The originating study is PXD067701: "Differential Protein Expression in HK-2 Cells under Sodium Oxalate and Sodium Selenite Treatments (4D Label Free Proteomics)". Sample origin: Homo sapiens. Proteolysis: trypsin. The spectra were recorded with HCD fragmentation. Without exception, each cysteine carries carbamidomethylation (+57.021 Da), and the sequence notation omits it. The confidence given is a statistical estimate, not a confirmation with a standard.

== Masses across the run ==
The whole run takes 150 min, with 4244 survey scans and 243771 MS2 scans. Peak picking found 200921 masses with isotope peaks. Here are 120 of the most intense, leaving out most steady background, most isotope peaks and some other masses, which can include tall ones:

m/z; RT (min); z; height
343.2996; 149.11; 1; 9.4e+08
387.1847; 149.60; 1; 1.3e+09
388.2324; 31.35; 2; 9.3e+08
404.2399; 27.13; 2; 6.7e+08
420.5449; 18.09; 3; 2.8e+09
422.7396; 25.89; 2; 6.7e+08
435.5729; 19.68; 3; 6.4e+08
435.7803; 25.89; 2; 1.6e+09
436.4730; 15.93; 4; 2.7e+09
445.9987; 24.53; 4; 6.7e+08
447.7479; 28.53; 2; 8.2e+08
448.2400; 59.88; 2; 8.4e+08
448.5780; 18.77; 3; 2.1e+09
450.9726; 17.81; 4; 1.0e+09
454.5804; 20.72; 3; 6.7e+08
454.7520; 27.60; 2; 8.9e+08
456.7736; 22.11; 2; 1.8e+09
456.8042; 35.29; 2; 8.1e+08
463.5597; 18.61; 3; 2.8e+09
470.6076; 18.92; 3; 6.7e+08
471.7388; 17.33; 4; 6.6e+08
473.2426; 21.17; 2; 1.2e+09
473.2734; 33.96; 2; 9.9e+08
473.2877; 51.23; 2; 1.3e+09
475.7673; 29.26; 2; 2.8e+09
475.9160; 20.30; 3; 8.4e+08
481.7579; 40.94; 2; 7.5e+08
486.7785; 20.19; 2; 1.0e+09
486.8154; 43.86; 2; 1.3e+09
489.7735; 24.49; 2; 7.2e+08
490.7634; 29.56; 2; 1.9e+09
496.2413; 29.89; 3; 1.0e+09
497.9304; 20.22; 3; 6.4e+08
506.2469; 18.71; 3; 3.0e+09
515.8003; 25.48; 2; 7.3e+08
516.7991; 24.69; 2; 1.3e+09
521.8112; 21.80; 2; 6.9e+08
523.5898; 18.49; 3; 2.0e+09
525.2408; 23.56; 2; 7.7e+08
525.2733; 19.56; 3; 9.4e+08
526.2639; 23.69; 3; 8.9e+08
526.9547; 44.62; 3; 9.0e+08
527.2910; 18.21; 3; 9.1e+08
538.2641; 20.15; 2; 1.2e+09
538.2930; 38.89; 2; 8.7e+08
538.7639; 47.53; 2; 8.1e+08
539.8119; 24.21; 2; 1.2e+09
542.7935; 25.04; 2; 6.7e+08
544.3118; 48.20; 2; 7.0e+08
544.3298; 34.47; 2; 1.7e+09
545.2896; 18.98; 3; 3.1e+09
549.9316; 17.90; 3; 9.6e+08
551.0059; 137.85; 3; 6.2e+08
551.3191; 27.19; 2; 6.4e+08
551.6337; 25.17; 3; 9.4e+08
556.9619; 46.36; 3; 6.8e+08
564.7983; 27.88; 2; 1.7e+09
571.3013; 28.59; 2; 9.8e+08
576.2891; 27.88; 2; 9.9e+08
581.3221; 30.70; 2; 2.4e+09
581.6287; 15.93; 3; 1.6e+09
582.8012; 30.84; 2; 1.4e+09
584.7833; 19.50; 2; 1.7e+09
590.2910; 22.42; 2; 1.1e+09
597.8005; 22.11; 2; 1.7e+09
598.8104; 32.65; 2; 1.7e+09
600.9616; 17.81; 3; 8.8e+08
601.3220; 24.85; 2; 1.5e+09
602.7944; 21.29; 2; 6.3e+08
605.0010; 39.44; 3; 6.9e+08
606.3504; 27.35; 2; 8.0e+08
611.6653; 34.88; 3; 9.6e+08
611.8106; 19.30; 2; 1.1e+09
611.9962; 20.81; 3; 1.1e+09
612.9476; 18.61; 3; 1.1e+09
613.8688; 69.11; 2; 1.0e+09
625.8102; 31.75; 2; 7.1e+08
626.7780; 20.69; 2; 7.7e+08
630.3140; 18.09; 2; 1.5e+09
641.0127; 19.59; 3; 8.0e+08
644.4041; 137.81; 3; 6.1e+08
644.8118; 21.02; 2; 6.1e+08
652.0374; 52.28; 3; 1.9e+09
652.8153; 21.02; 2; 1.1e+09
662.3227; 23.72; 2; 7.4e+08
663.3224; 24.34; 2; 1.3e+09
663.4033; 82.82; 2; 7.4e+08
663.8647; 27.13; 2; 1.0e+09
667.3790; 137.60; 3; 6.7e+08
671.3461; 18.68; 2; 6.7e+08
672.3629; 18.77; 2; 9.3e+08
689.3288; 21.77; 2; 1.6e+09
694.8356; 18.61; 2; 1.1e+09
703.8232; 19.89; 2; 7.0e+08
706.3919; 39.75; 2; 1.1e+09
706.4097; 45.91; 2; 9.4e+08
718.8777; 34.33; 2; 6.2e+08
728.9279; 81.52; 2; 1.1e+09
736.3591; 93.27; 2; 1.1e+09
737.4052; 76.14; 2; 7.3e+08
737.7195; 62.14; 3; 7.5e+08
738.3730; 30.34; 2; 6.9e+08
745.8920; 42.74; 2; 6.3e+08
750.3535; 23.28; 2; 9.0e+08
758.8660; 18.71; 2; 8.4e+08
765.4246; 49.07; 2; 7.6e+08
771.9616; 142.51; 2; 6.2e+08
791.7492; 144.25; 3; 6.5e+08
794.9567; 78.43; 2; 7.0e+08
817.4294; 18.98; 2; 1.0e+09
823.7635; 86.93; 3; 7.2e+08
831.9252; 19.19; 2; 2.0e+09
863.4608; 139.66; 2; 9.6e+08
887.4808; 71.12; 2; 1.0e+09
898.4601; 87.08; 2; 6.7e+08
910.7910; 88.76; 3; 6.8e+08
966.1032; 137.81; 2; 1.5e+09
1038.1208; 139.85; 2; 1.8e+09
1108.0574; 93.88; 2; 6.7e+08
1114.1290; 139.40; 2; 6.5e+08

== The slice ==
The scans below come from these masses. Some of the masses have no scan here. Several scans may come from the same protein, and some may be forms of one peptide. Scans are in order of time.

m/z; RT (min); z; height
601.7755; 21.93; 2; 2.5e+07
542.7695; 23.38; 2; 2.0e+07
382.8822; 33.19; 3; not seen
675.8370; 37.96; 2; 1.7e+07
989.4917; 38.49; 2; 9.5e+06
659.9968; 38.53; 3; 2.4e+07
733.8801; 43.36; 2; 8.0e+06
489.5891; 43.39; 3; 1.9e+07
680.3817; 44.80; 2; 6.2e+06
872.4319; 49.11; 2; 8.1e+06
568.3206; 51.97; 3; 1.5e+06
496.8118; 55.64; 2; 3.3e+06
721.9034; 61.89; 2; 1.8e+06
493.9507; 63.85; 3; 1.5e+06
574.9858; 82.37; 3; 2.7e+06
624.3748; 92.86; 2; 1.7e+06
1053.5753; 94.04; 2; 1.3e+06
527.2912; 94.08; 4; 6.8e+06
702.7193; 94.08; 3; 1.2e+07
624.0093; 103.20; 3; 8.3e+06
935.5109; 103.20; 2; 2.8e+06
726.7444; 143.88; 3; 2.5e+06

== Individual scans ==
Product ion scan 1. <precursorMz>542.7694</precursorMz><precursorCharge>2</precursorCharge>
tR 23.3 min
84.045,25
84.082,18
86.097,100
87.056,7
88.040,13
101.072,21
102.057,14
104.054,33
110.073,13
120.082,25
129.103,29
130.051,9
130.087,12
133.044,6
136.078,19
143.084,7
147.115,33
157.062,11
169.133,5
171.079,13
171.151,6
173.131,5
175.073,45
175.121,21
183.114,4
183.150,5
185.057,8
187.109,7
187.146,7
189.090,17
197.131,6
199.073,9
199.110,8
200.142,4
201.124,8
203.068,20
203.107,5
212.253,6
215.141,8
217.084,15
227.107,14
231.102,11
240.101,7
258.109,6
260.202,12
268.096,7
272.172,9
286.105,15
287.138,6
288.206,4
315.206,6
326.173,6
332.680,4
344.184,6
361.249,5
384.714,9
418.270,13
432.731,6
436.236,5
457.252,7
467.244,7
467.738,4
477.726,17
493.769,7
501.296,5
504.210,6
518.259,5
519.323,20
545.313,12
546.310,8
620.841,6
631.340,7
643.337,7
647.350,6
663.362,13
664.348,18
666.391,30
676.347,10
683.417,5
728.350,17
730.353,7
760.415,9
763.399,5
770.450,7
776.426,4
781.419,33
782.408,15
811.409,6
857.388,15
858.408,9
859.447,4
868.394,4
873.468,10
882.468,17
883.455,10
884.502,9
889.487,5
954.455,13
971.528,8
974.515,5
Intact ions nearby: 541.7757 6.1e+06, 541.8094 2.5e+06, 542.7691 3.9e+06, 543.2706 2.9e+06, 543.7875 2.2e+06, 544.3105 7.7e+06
Sequences that fit:
#1 DSTDFTGTIK | 99%
Ions assigned:
147.115  y1
260.202  y2
361.249  y3
418.270  y4
519.323  y5
666.391  y6
781.419  y7
882.468  y8
203.068  b2
129.103  y1-H2O
130.087  y1-NH3
763.399  y7-H2O
432.731  y8-H2O^2
185.057  b2-H2O
286.105  b3-H2O
88.040  a1
175.073  a2
84.082  imm(K-NH3)
86.097  imm(L/I)
120.082  imm(F)

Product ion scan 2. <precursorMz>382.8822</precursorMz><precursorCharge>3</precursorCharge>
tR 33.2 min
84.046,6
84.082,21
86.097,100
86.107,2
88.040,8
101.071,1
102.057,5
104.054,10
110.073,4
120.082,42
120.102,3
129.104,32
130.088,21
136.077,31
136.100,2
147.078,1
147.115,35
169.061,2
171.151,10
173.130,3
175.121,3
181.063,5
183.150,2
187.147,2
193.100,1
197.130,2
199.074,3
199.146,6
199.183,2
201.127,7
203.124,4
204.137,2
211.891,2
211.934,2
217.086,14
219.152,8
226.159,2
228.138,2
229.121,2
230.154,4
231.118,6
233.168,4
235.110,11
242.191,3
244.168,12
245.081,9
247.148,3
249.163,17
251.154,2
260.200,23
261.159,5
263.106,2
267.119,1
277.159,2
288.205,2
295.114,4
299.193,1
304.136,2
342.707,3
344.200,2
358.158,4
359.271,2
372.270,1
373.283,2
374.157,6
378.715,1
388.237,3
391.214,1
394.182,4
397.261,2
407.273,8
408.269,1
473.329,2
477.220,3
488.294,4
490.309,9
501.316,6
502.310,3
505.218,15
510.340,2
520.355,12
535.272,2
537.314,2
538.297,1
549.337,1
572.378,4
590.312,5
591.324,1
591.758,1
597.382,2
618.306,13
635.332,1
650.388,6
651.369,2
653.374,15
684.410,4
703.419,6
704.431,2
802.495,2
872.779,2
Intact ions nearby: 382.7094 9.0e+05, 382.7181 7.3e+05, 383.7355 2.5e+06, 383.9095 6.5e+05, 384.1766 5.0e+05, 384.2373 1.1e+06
Sequences that fit:
#1 EGYLSSLHLK | 99%
Ions assigned:
147.115  y1
260.200  y2
397.261  y3
510.340  y4
597.382  y5
299.193  y5^2
684.410  y6
342.707  y6^2
129.104  y1-H2O
130.088  y1-NH3
242.191  y2-H2O
169.061  b2-H2O
102.057  a1
84.046  imm(E-H2O)
84.082  imm(K-NH3)
86.097  imm(L/I)
110.073  imm(H)
136.077  imm(Y)

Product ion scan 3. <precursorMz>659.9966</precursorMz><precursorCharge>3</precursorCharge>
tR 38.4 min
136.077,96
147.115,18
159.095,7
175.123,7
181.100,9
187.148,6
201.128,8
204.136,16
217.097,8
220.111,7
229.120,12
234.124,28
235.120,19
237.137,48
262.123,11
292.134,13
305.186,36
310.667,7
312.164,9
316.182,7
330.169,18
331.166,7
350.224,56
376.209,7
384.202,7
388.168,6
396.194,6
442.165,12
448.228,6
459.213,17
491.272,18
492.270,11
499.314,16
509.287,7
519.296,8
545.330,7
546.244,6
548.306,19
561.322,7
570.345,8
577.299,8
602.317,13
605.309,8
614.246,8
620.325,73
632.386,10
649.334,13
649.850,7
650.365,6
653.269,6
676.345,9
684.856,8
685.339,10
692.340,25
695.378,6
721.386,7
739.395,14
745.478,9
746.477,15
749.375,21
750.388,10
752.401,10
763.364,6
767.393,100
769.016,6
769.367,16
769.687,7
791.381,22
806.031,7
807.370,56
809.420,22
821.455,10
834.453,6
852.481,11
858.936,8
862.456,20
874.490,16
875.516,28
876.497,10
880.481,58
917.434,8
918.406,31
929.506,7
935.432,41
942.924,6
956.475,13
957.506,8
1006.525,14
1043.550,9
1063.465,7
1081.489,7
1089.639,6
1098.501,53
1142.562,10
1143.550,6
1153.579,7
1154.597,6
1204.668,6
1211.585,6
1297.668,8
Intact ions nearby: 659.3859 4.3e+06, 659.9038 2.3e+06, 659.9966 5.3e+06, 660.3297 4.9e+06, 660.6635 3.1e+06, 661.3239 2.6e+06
Sequences that fit:
#1 HPVTGQFLYQDSNWASK | 99%
Ions assigned:
147.115  y1
305.186  y3
491.272  y4
605.309  y5
692.340  y6
807.370  y7
935.432  y8
1098.501  y9
1211.585  y10
235.120  b2
492.270  b5
620.325  b6
310.667  b6^2
767.393  b7
384.202  b7^2
880.481  b8
1043.550  b9
917.434  y8-H2O
918.406  y8-NH3
459.213  y8-H2O^2
1081.489  y9-NH3
763.364  y13-H2O^2
316.182  b3-H2O
602.317  b6-H2O
749.375  b7-H2O
862.456  b8-H2O
1153.579  b10-H2O
577.299  b10-H2O^2
739.395  a7
852.481  a8
201.128  internal VT
292.134  internal YQ
388.168  internal SNW
136.077  imm(Y)
159.095  imm(W)

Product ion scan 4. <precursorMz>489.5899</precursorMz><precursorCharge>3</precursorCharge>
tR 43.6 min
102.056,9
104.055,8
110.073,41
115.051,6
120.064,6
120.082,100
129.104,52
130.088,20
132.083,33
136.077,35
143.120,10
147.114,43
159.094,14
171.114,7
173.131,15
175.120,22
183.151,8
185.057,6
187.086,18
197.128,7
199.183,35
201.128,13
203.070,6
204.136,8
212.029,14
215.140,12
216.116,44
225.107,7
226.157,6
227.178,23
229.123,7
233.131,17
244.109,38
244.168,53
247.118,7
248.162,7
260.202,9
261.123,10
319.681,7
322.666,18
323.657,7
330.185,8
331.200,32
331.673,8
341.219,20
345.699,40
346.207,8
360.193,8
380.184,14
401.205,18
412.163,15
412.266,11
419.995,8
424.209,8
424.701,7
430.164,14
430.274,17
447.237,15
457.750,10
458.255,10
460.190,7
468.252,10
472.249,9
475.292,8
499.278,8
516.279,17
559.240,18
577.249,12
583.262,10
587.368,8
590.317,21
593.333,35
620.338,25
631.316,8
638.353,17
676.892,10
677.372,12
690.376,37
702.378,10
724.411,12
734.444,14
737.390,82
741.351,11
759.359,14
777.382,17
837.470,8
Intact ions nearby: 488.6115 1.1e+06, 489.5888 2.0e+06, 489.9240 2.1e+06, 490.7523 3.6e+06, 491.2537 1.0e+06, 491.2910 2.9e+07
Sequences that fit:
#1 EYHFLSPYVSPK | 99%
Ions assigned:
147.114  y1
244.168  y2
331.200  y3
430.274  y4
593.333  y5
690.376  y6
345.699  y6^2
430.164  b3
577.249  b4
129.104  y1-H2O
130.088  y1-NH3
226.157  y2-H2O
412.266  y4-H2O
412.163  b3-H2O
559.240  b4-H2O
759.359  b6-H2O
380.184  b6-H2O^2
102.056  a1
360.193  internal PYV
110.073  imm(H)
120.082  imm(F)
136.077  imm(Y)

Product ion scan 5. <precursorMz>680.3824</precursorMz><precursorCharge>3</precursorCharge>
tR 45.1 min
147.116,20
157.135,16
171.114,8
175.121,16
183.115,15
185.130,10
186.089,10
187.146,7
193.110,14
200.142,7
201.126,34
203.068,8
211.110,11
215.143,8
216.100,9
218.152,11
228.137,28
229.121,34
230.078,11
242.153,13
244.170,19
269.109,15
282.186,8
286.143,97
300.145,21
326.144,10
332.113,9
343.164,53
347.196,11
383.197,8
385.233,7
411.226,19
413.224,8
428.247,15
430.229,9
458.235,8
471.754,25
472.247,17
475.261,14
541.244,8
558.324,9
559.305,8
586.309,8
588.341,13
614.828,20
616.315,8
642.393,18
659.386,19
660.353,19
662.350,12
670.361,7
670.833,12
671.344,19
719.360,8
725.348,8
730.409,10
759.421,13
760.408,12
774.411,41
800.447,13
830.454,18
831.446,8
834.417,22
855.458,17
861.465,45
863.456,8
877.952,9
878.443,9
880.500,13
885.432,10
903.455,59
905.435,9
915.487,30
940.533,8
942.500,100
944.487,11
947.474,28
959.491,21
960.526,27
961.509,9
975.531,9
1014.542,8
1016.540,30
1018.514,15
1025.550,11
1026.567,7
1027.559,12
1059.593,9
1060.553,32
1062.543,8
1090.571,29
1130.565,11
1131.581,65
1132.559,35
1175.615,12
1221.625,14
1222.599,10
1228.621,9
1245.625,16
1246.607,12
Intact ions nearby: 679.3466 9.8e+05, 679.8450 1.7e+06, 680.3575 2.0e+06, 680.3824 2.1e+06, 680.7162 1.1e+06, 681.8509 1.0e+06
Sequences that fit:
#1 SPSSKPSLAVAVDSAPEVAVK | 90%
Ions assigned:
642.393  y6
800.447  y8
915.487  y9
458.235  y9^2
1014.542  y10
671.344  b7
855.458  b9
1025.550  b11
1221.625  b13-H2O

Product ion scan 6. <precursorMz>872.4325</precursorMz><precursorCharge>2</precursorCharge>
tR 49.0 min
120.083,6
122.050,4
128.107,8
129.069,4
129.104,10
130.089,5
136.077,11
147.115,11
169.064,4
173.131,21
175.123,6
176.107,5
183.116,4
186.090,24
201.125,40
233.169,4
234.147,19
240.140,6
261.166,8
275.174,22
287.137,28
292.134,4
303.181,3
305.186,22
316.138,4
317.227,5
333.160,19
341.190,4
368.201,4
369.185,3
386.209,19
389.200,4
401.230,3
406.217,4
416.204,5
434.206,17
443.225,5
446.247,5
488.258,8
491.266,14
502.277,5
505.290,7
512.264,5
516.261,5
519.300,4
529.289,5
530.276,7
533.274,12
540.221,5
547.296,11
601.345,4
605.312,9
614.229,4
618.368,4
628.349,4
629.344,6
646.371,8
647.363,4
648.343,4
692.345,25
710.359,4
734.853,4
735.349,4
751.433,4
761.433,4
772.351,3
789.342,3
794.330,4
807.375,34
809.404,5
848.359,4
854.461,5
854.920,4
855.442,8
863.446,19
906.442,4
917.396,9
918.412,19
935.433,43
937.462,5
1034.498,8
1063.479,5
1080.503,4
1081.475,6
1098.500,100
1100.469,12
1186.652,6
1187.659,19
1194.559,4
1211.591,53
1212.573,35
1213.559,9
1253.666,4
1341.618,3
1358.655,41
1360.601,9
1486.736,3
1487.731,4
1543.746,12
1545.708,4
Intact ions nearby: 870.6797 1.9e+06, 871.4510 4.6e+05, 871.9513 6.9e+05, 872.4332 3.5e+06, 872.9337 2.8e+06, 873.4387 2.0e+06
Against scan 3, this peptide measures about 234.12 Da lighter. Shared peaks include scan 3's y3, y4, y5, y6, y7, y8, y9 and y10. Shifted by that mass: that scan's b6 to 386.209 (b4 here), b7 to 533.274 (b5 here), b8 to 646.371 (b6 here).
Sequences that fit:
#1 VTGQFLYQDSNWASK | 99%
Ions assigned:
147.115  y1
234.147  y2
305.186  y3
491.266  y4
605.312  y5
692.345  y6
807.375  y7
935.433  y8
1098.500  y9
1211.591  y10
1358.655  y11
1543.746  y13
201.125  b2
386.209  b4
533.274  b5
646.371  b6
129.104  y1-H2O
130.089  y1-NH3
918.412  y8-NH3
1081.475  y9-NH3
1194.559  y10-NH3
1341.618  y11-NH3
734.853  y12-H2O^2
735.349  y12-NH3^2
183.116  b2-H2O
240.140  b3-H2O
368.201  b4-H2O
369.185  b4-NH3
628.349  b6-H2O
629.344  b6-NH3
1034.498  b9-H2O
173.131  a2
618.368  a6
186.090  internal GQ
287.137  internal TGQ
292.134  internal YQ
333.160  internal GQF
434.206  internal TGQF
446.247  internal GQFL
120.083  imm(F)
136.077  imm(Y)

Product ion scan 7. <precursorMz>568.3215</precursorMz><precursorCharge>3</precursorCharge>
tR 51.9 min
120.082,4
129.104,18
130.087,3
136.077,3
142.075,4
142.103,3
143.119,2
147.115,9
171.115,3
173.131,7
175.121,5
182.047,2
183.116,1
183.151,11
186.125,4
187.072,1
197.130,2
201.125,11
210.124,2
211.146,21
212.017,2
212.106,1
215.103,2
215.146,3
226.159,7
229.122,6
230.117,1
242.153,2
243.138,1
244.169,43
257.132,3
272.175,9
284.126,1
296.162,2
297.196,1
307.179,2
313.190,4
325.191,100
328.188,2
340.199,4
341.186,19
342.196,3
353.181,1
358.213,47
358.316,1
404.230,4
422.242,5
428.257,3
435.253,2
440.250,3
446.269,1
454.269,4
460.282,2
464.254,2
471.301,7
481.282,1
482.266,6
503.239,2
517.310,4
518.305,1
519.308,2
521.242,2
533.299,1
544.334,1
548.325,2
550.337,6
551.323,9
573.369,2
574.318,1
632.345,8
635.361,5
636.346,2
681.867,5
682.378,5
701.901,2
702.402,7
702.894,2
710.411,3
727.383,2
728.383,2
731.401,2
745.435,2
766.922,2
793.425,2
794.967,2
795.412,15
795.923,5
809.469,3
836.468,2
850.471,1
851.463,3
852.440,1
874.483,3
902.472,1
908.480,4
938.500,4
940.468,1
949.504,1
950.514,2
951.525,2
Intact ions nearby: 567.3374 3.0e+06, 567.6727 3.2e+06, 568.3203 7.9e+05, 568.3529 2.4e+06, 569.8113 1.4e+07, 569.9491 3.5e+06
Sequences that fit:
#1 LGAVNTIVFVDENRR | 50%
#2 something else | 50%
Ions assigned:
175.121  y1
574.318  y9^2
681.867  y11^2
731.401  y12^2
766.922  y13^2
171.115  b2
242.153  b3
143.119  a2
120.082  imm(F)

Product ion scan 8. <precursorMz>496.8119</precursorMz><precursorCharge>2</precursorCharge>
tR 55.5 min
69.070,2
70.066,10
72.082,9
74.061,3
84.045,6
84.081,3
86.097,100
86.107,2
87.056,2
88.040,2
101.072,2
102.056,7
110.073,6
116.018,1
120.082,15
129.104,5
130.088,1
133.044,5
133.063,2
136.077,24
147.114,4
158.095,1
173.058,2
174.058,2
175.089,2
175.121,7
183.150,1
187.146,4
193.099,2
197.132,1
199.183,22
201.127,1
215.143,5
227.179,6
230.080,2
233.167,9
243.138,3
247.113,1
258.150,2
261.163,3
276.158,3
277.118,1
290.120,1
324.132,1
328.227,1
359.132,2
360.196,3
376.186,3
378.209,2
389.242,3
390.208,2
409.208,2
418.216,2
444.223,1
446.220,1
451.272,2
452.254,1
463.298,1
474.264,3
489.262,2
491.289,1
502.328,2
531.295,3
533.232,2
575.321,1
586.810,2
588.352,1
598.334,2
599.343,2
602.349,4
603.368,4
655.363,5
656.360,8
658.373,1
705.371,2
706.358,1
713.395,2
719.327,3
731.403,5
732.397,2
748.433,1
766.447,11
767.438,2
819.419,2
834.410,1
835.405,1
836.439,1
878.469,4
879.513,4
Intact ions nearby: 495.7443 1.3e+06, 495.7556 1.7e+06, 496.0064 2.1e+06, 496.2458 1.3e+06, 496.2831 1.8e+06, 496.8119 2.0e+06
Sequences that fit:
#1 LLYTLIEK | 95%
Ions assigned:
147.114  y1
276.158  y2
389.242  y3
502.328  y4
603.368  y5
766.447  y6
879.513  y7
227.179  b2
491.289  b4
129.104  y1-H2O
130.088  y1-NH3
258.150  y2-H2O
748.433  y6-H2O
199.183  a2
463.298  a4
187.146  internal TL-CO
197.132  internal TL-H2O
215.143  internal TL
243.138  internal IE
328.227  internal TLI
74.061  imm(T)
84.045  imm(E-H2O)
84.081  imm(K-NH3)
86.097  imm(L/I)
102.056  imm(E)
136.077  imm(Y)

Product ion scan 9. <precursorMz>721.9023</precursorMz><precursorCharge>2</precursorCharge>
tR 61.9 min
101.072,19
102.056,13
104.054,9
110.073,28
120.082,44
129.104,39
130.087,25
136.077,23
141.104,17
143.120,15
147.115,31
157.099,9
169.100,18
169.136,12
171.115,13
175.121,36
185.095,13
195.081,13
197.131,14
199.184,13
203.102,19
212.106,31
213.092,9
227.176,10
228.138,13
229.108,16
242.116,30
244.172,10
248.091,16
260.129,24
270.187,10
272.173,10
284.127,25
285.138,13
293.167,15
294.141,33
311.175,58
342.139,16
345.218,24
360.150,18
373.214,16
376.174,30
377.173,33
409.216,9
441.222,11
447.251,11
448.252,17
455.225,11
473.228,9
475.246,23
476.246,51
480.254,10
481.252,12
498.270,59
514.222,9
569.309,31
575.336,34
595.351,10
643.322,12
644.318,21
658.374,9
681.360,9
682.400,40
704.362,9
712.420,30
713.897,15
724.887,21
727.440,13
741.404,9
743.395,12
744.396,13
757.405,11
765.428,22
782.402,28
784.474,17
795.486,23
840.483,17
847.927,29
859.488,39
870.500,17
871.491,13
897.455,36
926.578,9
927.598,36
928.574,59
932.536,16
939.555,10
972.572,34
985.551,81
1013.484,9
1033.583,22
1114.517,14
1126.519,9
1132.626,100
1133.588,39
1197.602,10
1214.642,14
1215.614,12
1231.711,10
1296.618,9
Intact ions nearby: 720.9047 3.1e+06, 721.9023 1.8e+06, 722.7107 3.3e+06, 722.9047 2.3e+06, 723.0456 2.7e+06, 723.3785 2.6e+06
Sequences that fit:
#1 NPVFGGSGPALTGLR | 99%
Ions assigned:
175.121  y1
345.218  y3
727.440  y7
784.474  y8
871.491  y9
985.551  y11
1132.626  y12
1231.711  y13
212.106  b2
311.175  b3
1214.642  y13-NH3
195.081  b2-NH3
293.167  b3-H2O
294.141  b3-NH3
441.222  b4-NH3
242.116  internal SGP
120.082  imm(F)

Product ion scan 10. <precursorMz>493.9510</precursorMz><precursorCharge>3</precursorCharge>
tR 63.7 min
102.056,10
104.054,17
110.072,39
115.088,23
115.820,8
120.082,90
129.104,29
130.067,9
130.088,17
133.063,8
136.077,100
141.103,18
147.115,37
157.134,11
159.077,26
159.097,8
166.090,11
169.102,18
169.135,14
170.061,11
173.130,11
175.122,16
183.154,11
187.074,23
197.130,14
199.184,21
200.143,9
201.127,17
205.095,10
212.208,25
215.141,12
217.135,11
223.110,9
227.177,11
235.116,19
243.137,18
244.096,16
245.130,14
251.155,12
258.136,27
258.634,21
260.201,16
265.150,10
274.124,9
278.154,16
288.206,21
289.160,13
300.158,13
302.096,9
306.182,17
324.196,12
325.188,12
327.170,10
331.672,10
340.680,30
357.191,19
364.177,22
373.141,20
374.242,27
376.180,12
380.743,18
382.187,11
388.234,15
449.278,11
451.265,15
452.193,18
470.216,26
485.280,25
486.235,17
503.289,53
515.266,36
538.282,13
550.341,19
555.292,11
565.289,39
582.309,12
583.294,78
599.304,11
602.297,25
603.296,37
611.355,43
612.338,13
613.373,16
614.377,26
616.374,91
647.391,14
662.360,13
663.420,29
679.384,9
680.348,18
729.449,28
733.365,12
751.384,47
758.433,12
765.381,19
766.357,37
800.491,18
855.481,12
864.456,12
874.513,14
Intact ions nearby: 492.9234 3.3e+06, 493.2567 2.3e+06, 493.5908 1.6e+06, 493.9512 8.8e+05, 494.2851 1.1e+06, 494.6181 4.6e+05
Sequences that fit:
#1 SGSHTLPALLENLK | 99%
Ions assigned:
147.115  y1
260.201  y2
374.242  y3
503.289  y4
616.374  y5
729.449  y6
800.491  y7
449.278  y8^2
583.294  b6
680.348  b7
340.680  b7^2
751.384  b8
864.456  b9
129.104  y1-H2O
130.088  y1-NH3
485.280  y4-H2O
243.137  y4-H2O^2
452.193  b5-H2O
565.289  b6-H2O
331.672  b7-H2O^2
733.365  b8-H2O
602.297  b12-NH3^2
102.056  imm(E)
110.072  imm(H)

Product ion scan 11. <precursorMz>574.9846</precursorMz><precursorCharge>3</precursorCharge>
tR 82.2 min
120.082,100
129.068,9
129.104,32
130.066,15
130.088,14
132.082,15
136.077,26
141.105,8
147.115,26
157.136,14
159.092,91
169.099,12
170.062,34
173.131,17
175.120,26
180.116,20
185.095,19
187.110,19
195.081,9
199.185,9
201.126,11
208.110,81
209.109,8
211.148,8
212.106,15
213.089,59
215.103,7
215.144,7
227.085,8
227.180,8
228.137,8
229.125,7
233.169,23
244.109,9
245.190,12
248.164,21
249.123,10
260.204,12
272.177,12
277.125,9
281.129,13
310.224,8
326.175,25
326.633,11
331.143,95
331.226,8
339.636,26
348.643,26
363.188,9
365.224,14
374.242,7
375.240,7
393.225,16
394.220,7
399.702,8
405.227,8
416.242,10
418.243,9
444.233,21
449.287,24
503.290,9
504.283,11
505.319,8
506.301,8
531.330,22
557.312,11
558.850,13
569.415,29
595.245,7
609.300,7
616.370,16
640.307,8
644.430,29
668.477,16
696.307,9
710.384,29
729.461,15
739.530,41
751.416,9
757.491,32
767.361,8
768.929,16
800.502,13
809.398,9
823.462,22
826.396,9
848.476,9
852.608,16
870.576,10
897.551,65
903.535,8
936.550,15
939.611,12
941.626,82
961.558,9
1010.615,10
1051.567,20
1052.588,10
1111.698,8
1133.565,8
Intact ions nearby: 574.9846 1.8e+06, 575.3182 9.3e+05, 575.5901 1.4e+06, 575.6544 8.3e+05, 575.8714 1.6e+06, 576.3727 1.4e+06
Compared with scan 10, the neutral mass is about 243.10 Da heavier. Shared peaks include that scan's y1, y2, y3, y4, y5, y6, y7 and y8^2. Moved by the same mass: that scan's b6 to 826.396 (b8 here).
Sequences that fit:
#1 WGSGSHTLPALLENLK | 99%
Ions assigned:
147.115  y1
260.204  y2
374.242  y3
503.290  y4
616.370  y5
729.461  y6
365.224  y6^2
800.502  y7
897.551  y8
449.287  y8^2
1010.615  y9
1111.698  y10
768.929  y15^2
244.109  b2
331.143  b3
826.396  b8
129.104  y1-H2O
130.088  y1-NH3
159.092  imm(W)

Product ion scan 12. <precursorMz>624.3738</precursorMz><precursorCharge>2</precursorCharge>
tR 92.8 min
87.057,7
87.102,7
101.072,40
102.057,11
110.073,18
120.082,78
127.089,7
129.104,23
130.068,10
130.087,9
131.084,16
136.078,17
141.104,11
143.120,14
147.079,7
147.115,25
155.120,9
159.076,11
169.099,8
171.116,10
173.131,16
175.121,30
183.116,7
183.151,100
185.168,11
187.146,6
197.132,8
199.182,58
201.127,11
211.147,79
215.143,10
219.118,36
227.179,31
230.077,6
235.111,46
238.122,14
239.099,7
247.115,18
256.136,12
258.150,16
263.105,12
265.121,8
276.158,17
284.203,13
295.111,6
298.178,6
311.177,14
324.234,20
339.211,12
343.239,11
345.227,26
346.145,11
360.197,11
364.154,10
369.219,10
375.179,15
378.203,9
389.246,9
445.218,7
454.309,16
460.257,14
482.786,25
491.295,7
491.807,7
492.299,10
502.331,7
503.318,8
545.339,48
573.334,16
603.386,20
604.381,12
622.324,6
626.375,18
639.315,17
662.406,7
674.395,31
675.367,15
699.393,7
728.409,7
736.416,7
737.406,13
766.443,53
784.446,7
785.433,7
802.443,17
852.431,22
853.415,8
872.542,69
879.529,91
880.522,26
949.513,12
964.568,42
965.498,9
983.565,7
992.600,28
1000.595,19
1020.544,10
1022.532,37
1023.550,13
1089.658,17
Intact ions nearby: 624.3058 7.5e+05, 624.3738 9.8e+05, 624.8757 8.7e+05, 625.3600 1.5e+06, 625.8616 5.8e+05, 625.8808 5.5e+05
Against scan 8, the neutral mass is about 255.12 Da heavier. Recurring here: scan 8's y1, y2, y3, y4, y6 and y7.
Sequences that fit:
#1 ASPLLYTLIEK | 99%
Ions assigned:
147.115  y1
276.158  y2
389.246  y3
502.331  y4
603.386  y5
766.443  y6
879.529  y7
992.600  y8
1089.658  y9
545.339  y9^2
159.076  b2
256.136  b3
369.219  b4
129.104  y1-H2O
130.087  y1-NH3
258.150  y2-H2O
238.122  b3-H2O
728.409  b7-H2O
131.084  a2
102.057  imm(E)
136.078  imm(Y)

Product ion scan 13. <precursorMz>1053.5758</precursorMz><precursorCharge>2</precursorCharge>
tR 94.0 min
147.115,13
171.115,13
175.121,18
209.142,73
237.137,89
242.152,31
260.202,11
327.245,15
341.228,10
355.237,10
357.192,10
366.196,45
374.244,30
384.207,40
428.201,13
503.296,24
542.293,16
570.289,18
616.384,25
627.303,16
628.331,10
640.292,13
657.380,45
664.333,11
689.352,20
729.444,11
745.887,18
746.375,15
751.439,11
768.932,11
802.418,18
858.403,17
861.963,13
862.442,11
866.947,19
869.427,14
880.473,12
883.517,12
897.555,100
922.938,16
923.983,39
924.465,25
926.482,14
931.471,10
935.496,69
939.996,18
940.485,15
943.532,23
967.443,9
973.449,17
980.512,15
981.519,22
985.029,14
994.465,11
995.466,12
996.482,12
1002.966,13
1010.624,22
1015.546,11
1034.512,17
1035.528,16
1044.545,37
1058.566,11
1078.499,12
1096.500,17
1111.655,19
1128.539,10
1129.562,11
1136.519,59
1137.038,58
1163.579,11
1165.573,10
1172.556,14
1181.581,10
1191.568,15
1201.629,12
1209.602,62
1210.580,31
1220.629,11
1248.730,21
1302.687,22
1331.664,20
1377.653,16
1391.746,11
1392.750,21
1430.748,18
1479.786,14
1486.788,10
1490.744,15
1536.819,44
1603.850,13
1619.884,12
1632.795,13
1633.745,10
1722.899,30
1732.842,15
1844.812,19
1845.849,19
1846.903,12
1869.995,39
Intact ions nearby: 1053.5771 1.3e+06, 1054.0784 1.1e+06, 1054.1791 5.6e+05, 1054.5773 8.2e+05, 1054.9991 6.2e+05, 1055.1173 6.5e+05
Against scan 11, this peptide measures about 383.21 Da heavier. The peaks in common include scan 11's y1, y2, y3, y6, y8, y9 and y15^2. Moved by the same mass: that scan's b2 to 627.303 (b5 here), b8 to 1209.602 (b11 here).
Sequences that fit:
#1 HVFWGSGSHTLPALLENLK | 99%
Ions assigned:
147.115  y1
260.202  y2
374.244  y3
729.444  y6
897.555  y8
1010.624  y9
1111.655  y10
1248.730  y11
1536.819  y15
768.932  y15^2
1722.899  y16
861.963  y16^2
1869.995  y17
935.496  y17^2
985.029  y18^2
237.137  b2
384.207  b3
570.289  b4
627.303  b5
858.403  b8
995.466  b9
1096.500  b10
1209.602  b11
1377.653  b13
689.352  b13^2
1490.744  b14
745.887  b14^2
1603.850  b15
802.418  b15^2
866.947  b16^2
1846.903  b17
923.983  b17^2
980.512  b18^2
926.482  y17-H2O^2
366.196  b3-H2O
1078.499  b10-H2O
1191.568  b11-H2O
209.142  a2
542.293  a4
1044.545  prec-H2O^2

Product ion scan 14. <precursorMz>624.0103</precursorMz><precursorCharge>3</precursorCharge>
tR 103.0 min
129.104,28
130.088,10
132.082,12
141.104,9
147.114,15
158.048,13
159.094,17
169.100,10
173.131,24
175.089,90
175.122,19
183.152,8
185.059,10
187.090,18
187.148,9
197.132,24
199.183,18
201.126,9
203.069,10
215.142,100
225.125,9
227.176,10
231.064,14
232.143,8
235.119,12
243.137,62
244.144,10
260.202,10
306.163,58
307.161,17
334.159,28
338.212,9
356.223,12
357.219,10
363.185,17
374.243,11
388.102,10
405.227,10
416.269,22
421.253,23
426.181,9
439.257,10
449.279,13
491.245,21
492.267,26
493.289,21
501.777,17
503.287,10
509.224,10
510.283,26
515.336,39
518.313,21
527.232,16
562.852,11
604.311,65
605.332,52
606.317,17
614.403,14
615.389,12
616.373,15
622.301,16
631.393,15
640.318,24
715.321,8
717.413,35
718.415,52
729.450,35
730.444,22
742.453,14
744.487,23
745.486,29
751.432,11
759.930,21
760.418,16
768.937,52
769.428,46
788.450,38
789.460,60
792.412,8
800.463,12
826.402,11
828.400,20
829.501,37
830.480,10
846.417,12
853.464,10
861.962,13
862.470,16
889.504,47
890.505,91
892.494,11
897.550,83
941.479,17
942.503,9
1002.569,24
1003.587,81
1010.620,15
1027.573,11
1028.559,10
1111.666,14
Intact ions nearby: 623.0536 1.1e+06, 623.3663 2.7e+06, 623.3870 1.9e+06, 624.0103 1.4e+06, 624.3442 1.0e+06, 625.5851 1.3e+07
Against scan 11, the neutral mass is about 147.08 Da heavier. Recurring here: scan 11's y2, y3, y4, y5, y6, y8, y8^2 and y15^2.
Sequences that fit:
#1 FWGSGSHTLPALLENLK | 99%
Ions assigned:
147.114  y1
260.202  y2
374.243  y3
503.287  y4
616.373  y5
729.450  y6
897.550  y8
449.279  y8^2
768.937  y15^2
861.962  y16^2
334.159  b2
129.104  y1-H2O
130.088  y1-NH3
357.219  y3-NH3
356.223  y6-H2O^2
759.930  y15-H2O^2
760.418  y15-NH3^2
853.464  y16-NH3^2
306.163  a2
363.185  a3
159.094  imm(W)
862.470  y16^2 isotope

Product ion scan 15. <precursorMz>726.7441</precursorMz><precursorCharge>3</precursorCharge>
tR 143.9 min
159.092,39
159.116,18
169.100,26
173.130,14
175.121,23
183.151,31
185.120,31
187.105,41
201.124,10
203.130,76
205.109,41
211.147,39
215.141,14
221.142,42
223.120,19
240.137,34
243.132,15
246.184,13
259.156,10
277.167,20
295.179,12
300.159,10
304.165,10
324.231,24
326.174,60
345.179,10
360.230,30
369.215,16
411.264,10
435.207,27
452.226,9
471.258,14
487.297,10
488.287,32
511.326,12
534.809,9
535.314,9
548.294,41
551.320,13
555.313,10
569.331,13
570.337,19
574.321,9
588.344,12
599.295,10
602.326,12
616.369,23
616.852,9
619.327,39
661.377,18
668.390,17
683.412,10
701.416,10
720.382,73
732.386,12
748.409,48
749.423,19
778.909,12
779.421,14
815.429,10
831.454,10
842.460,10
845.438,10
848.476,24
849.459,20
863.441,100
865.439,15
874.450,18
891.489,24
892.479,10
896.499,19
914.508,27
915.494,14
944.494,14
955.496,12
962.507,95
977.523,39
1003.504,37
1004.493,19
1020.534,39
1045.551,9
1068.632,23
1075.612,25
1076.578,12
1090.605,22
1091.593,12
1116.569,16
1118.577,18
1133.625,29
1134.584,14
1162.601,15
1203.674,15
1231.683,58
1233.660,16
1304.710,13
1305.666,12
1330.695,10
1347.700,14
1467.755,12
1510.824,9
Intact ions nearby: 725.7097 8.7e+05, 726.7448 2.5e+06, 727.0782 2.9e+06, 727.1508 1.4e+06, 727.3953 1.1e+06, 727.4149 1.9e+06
Sequences that fit: not identified

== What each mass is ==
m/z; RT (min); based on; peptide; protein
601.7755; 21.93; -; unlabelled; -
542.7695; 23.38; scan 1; DSTDFTGTIK; TFRC
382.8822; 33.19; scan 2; EGYLSSLHLK; TFRC
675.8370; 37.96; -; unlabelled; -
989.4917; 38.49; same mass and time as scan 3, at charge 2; HPVTGQFLYQDSNWASK; TFRC
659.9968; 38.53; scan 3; HPVTGQFLYQDSNWASK; TFRC
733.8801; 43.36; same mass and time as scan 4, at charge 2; EYHFLSPYVSPK; TFRC
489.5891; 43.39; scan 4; EYHFLSPYVSPK; TFRC
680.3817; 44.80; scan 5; SPSSKPSLAVAVDSAPEVAVK; CDC40
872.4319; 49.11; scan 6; VTGQFLYQDSNWASK; TFRC
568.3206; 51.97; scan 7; LGAVNTIVFVDENRR (only a guess); CDC40, if the peptide is right
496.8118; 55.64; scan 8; LLYTLIEK; TFRC
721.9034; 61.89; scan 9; NPVFGGSGPALTGLR; USP8
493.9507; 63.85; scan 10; SGSHTLPALLENLK; TFRC
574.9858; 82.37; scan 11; WGSGSHTLPALLENLK; TFRC
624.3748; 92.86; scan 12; ASPLLYTLIEK; TFRC
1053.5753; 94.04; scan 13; HVFWGSGSHTLPALLENLK; TFRC
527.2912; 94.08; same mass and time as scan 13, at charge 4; HVFWGSGSHTLPALLENLK; TFRC
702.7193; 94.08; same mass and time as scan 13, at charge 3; HVFWGSGSHTLPALLENLK; TFRC
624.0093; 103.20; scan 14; FWGSGSHTLPALLENLK; TFRC
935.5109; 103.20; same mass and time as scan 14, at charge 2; FWGSGSHTLPALLENLK; TFRC
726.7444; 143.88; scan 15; unlabelled; -

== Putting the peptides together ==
- Scans 1, 2, 3, 4, 6, 8, 10, 11, 12, 13 and 14: 11 peptides of Transferrin receptor protein 1 (TFRC, P02786). These scans cover residues 136-145, 468-477, 498-508, 515-531, 682-693 and 699-717 of its 760 residues.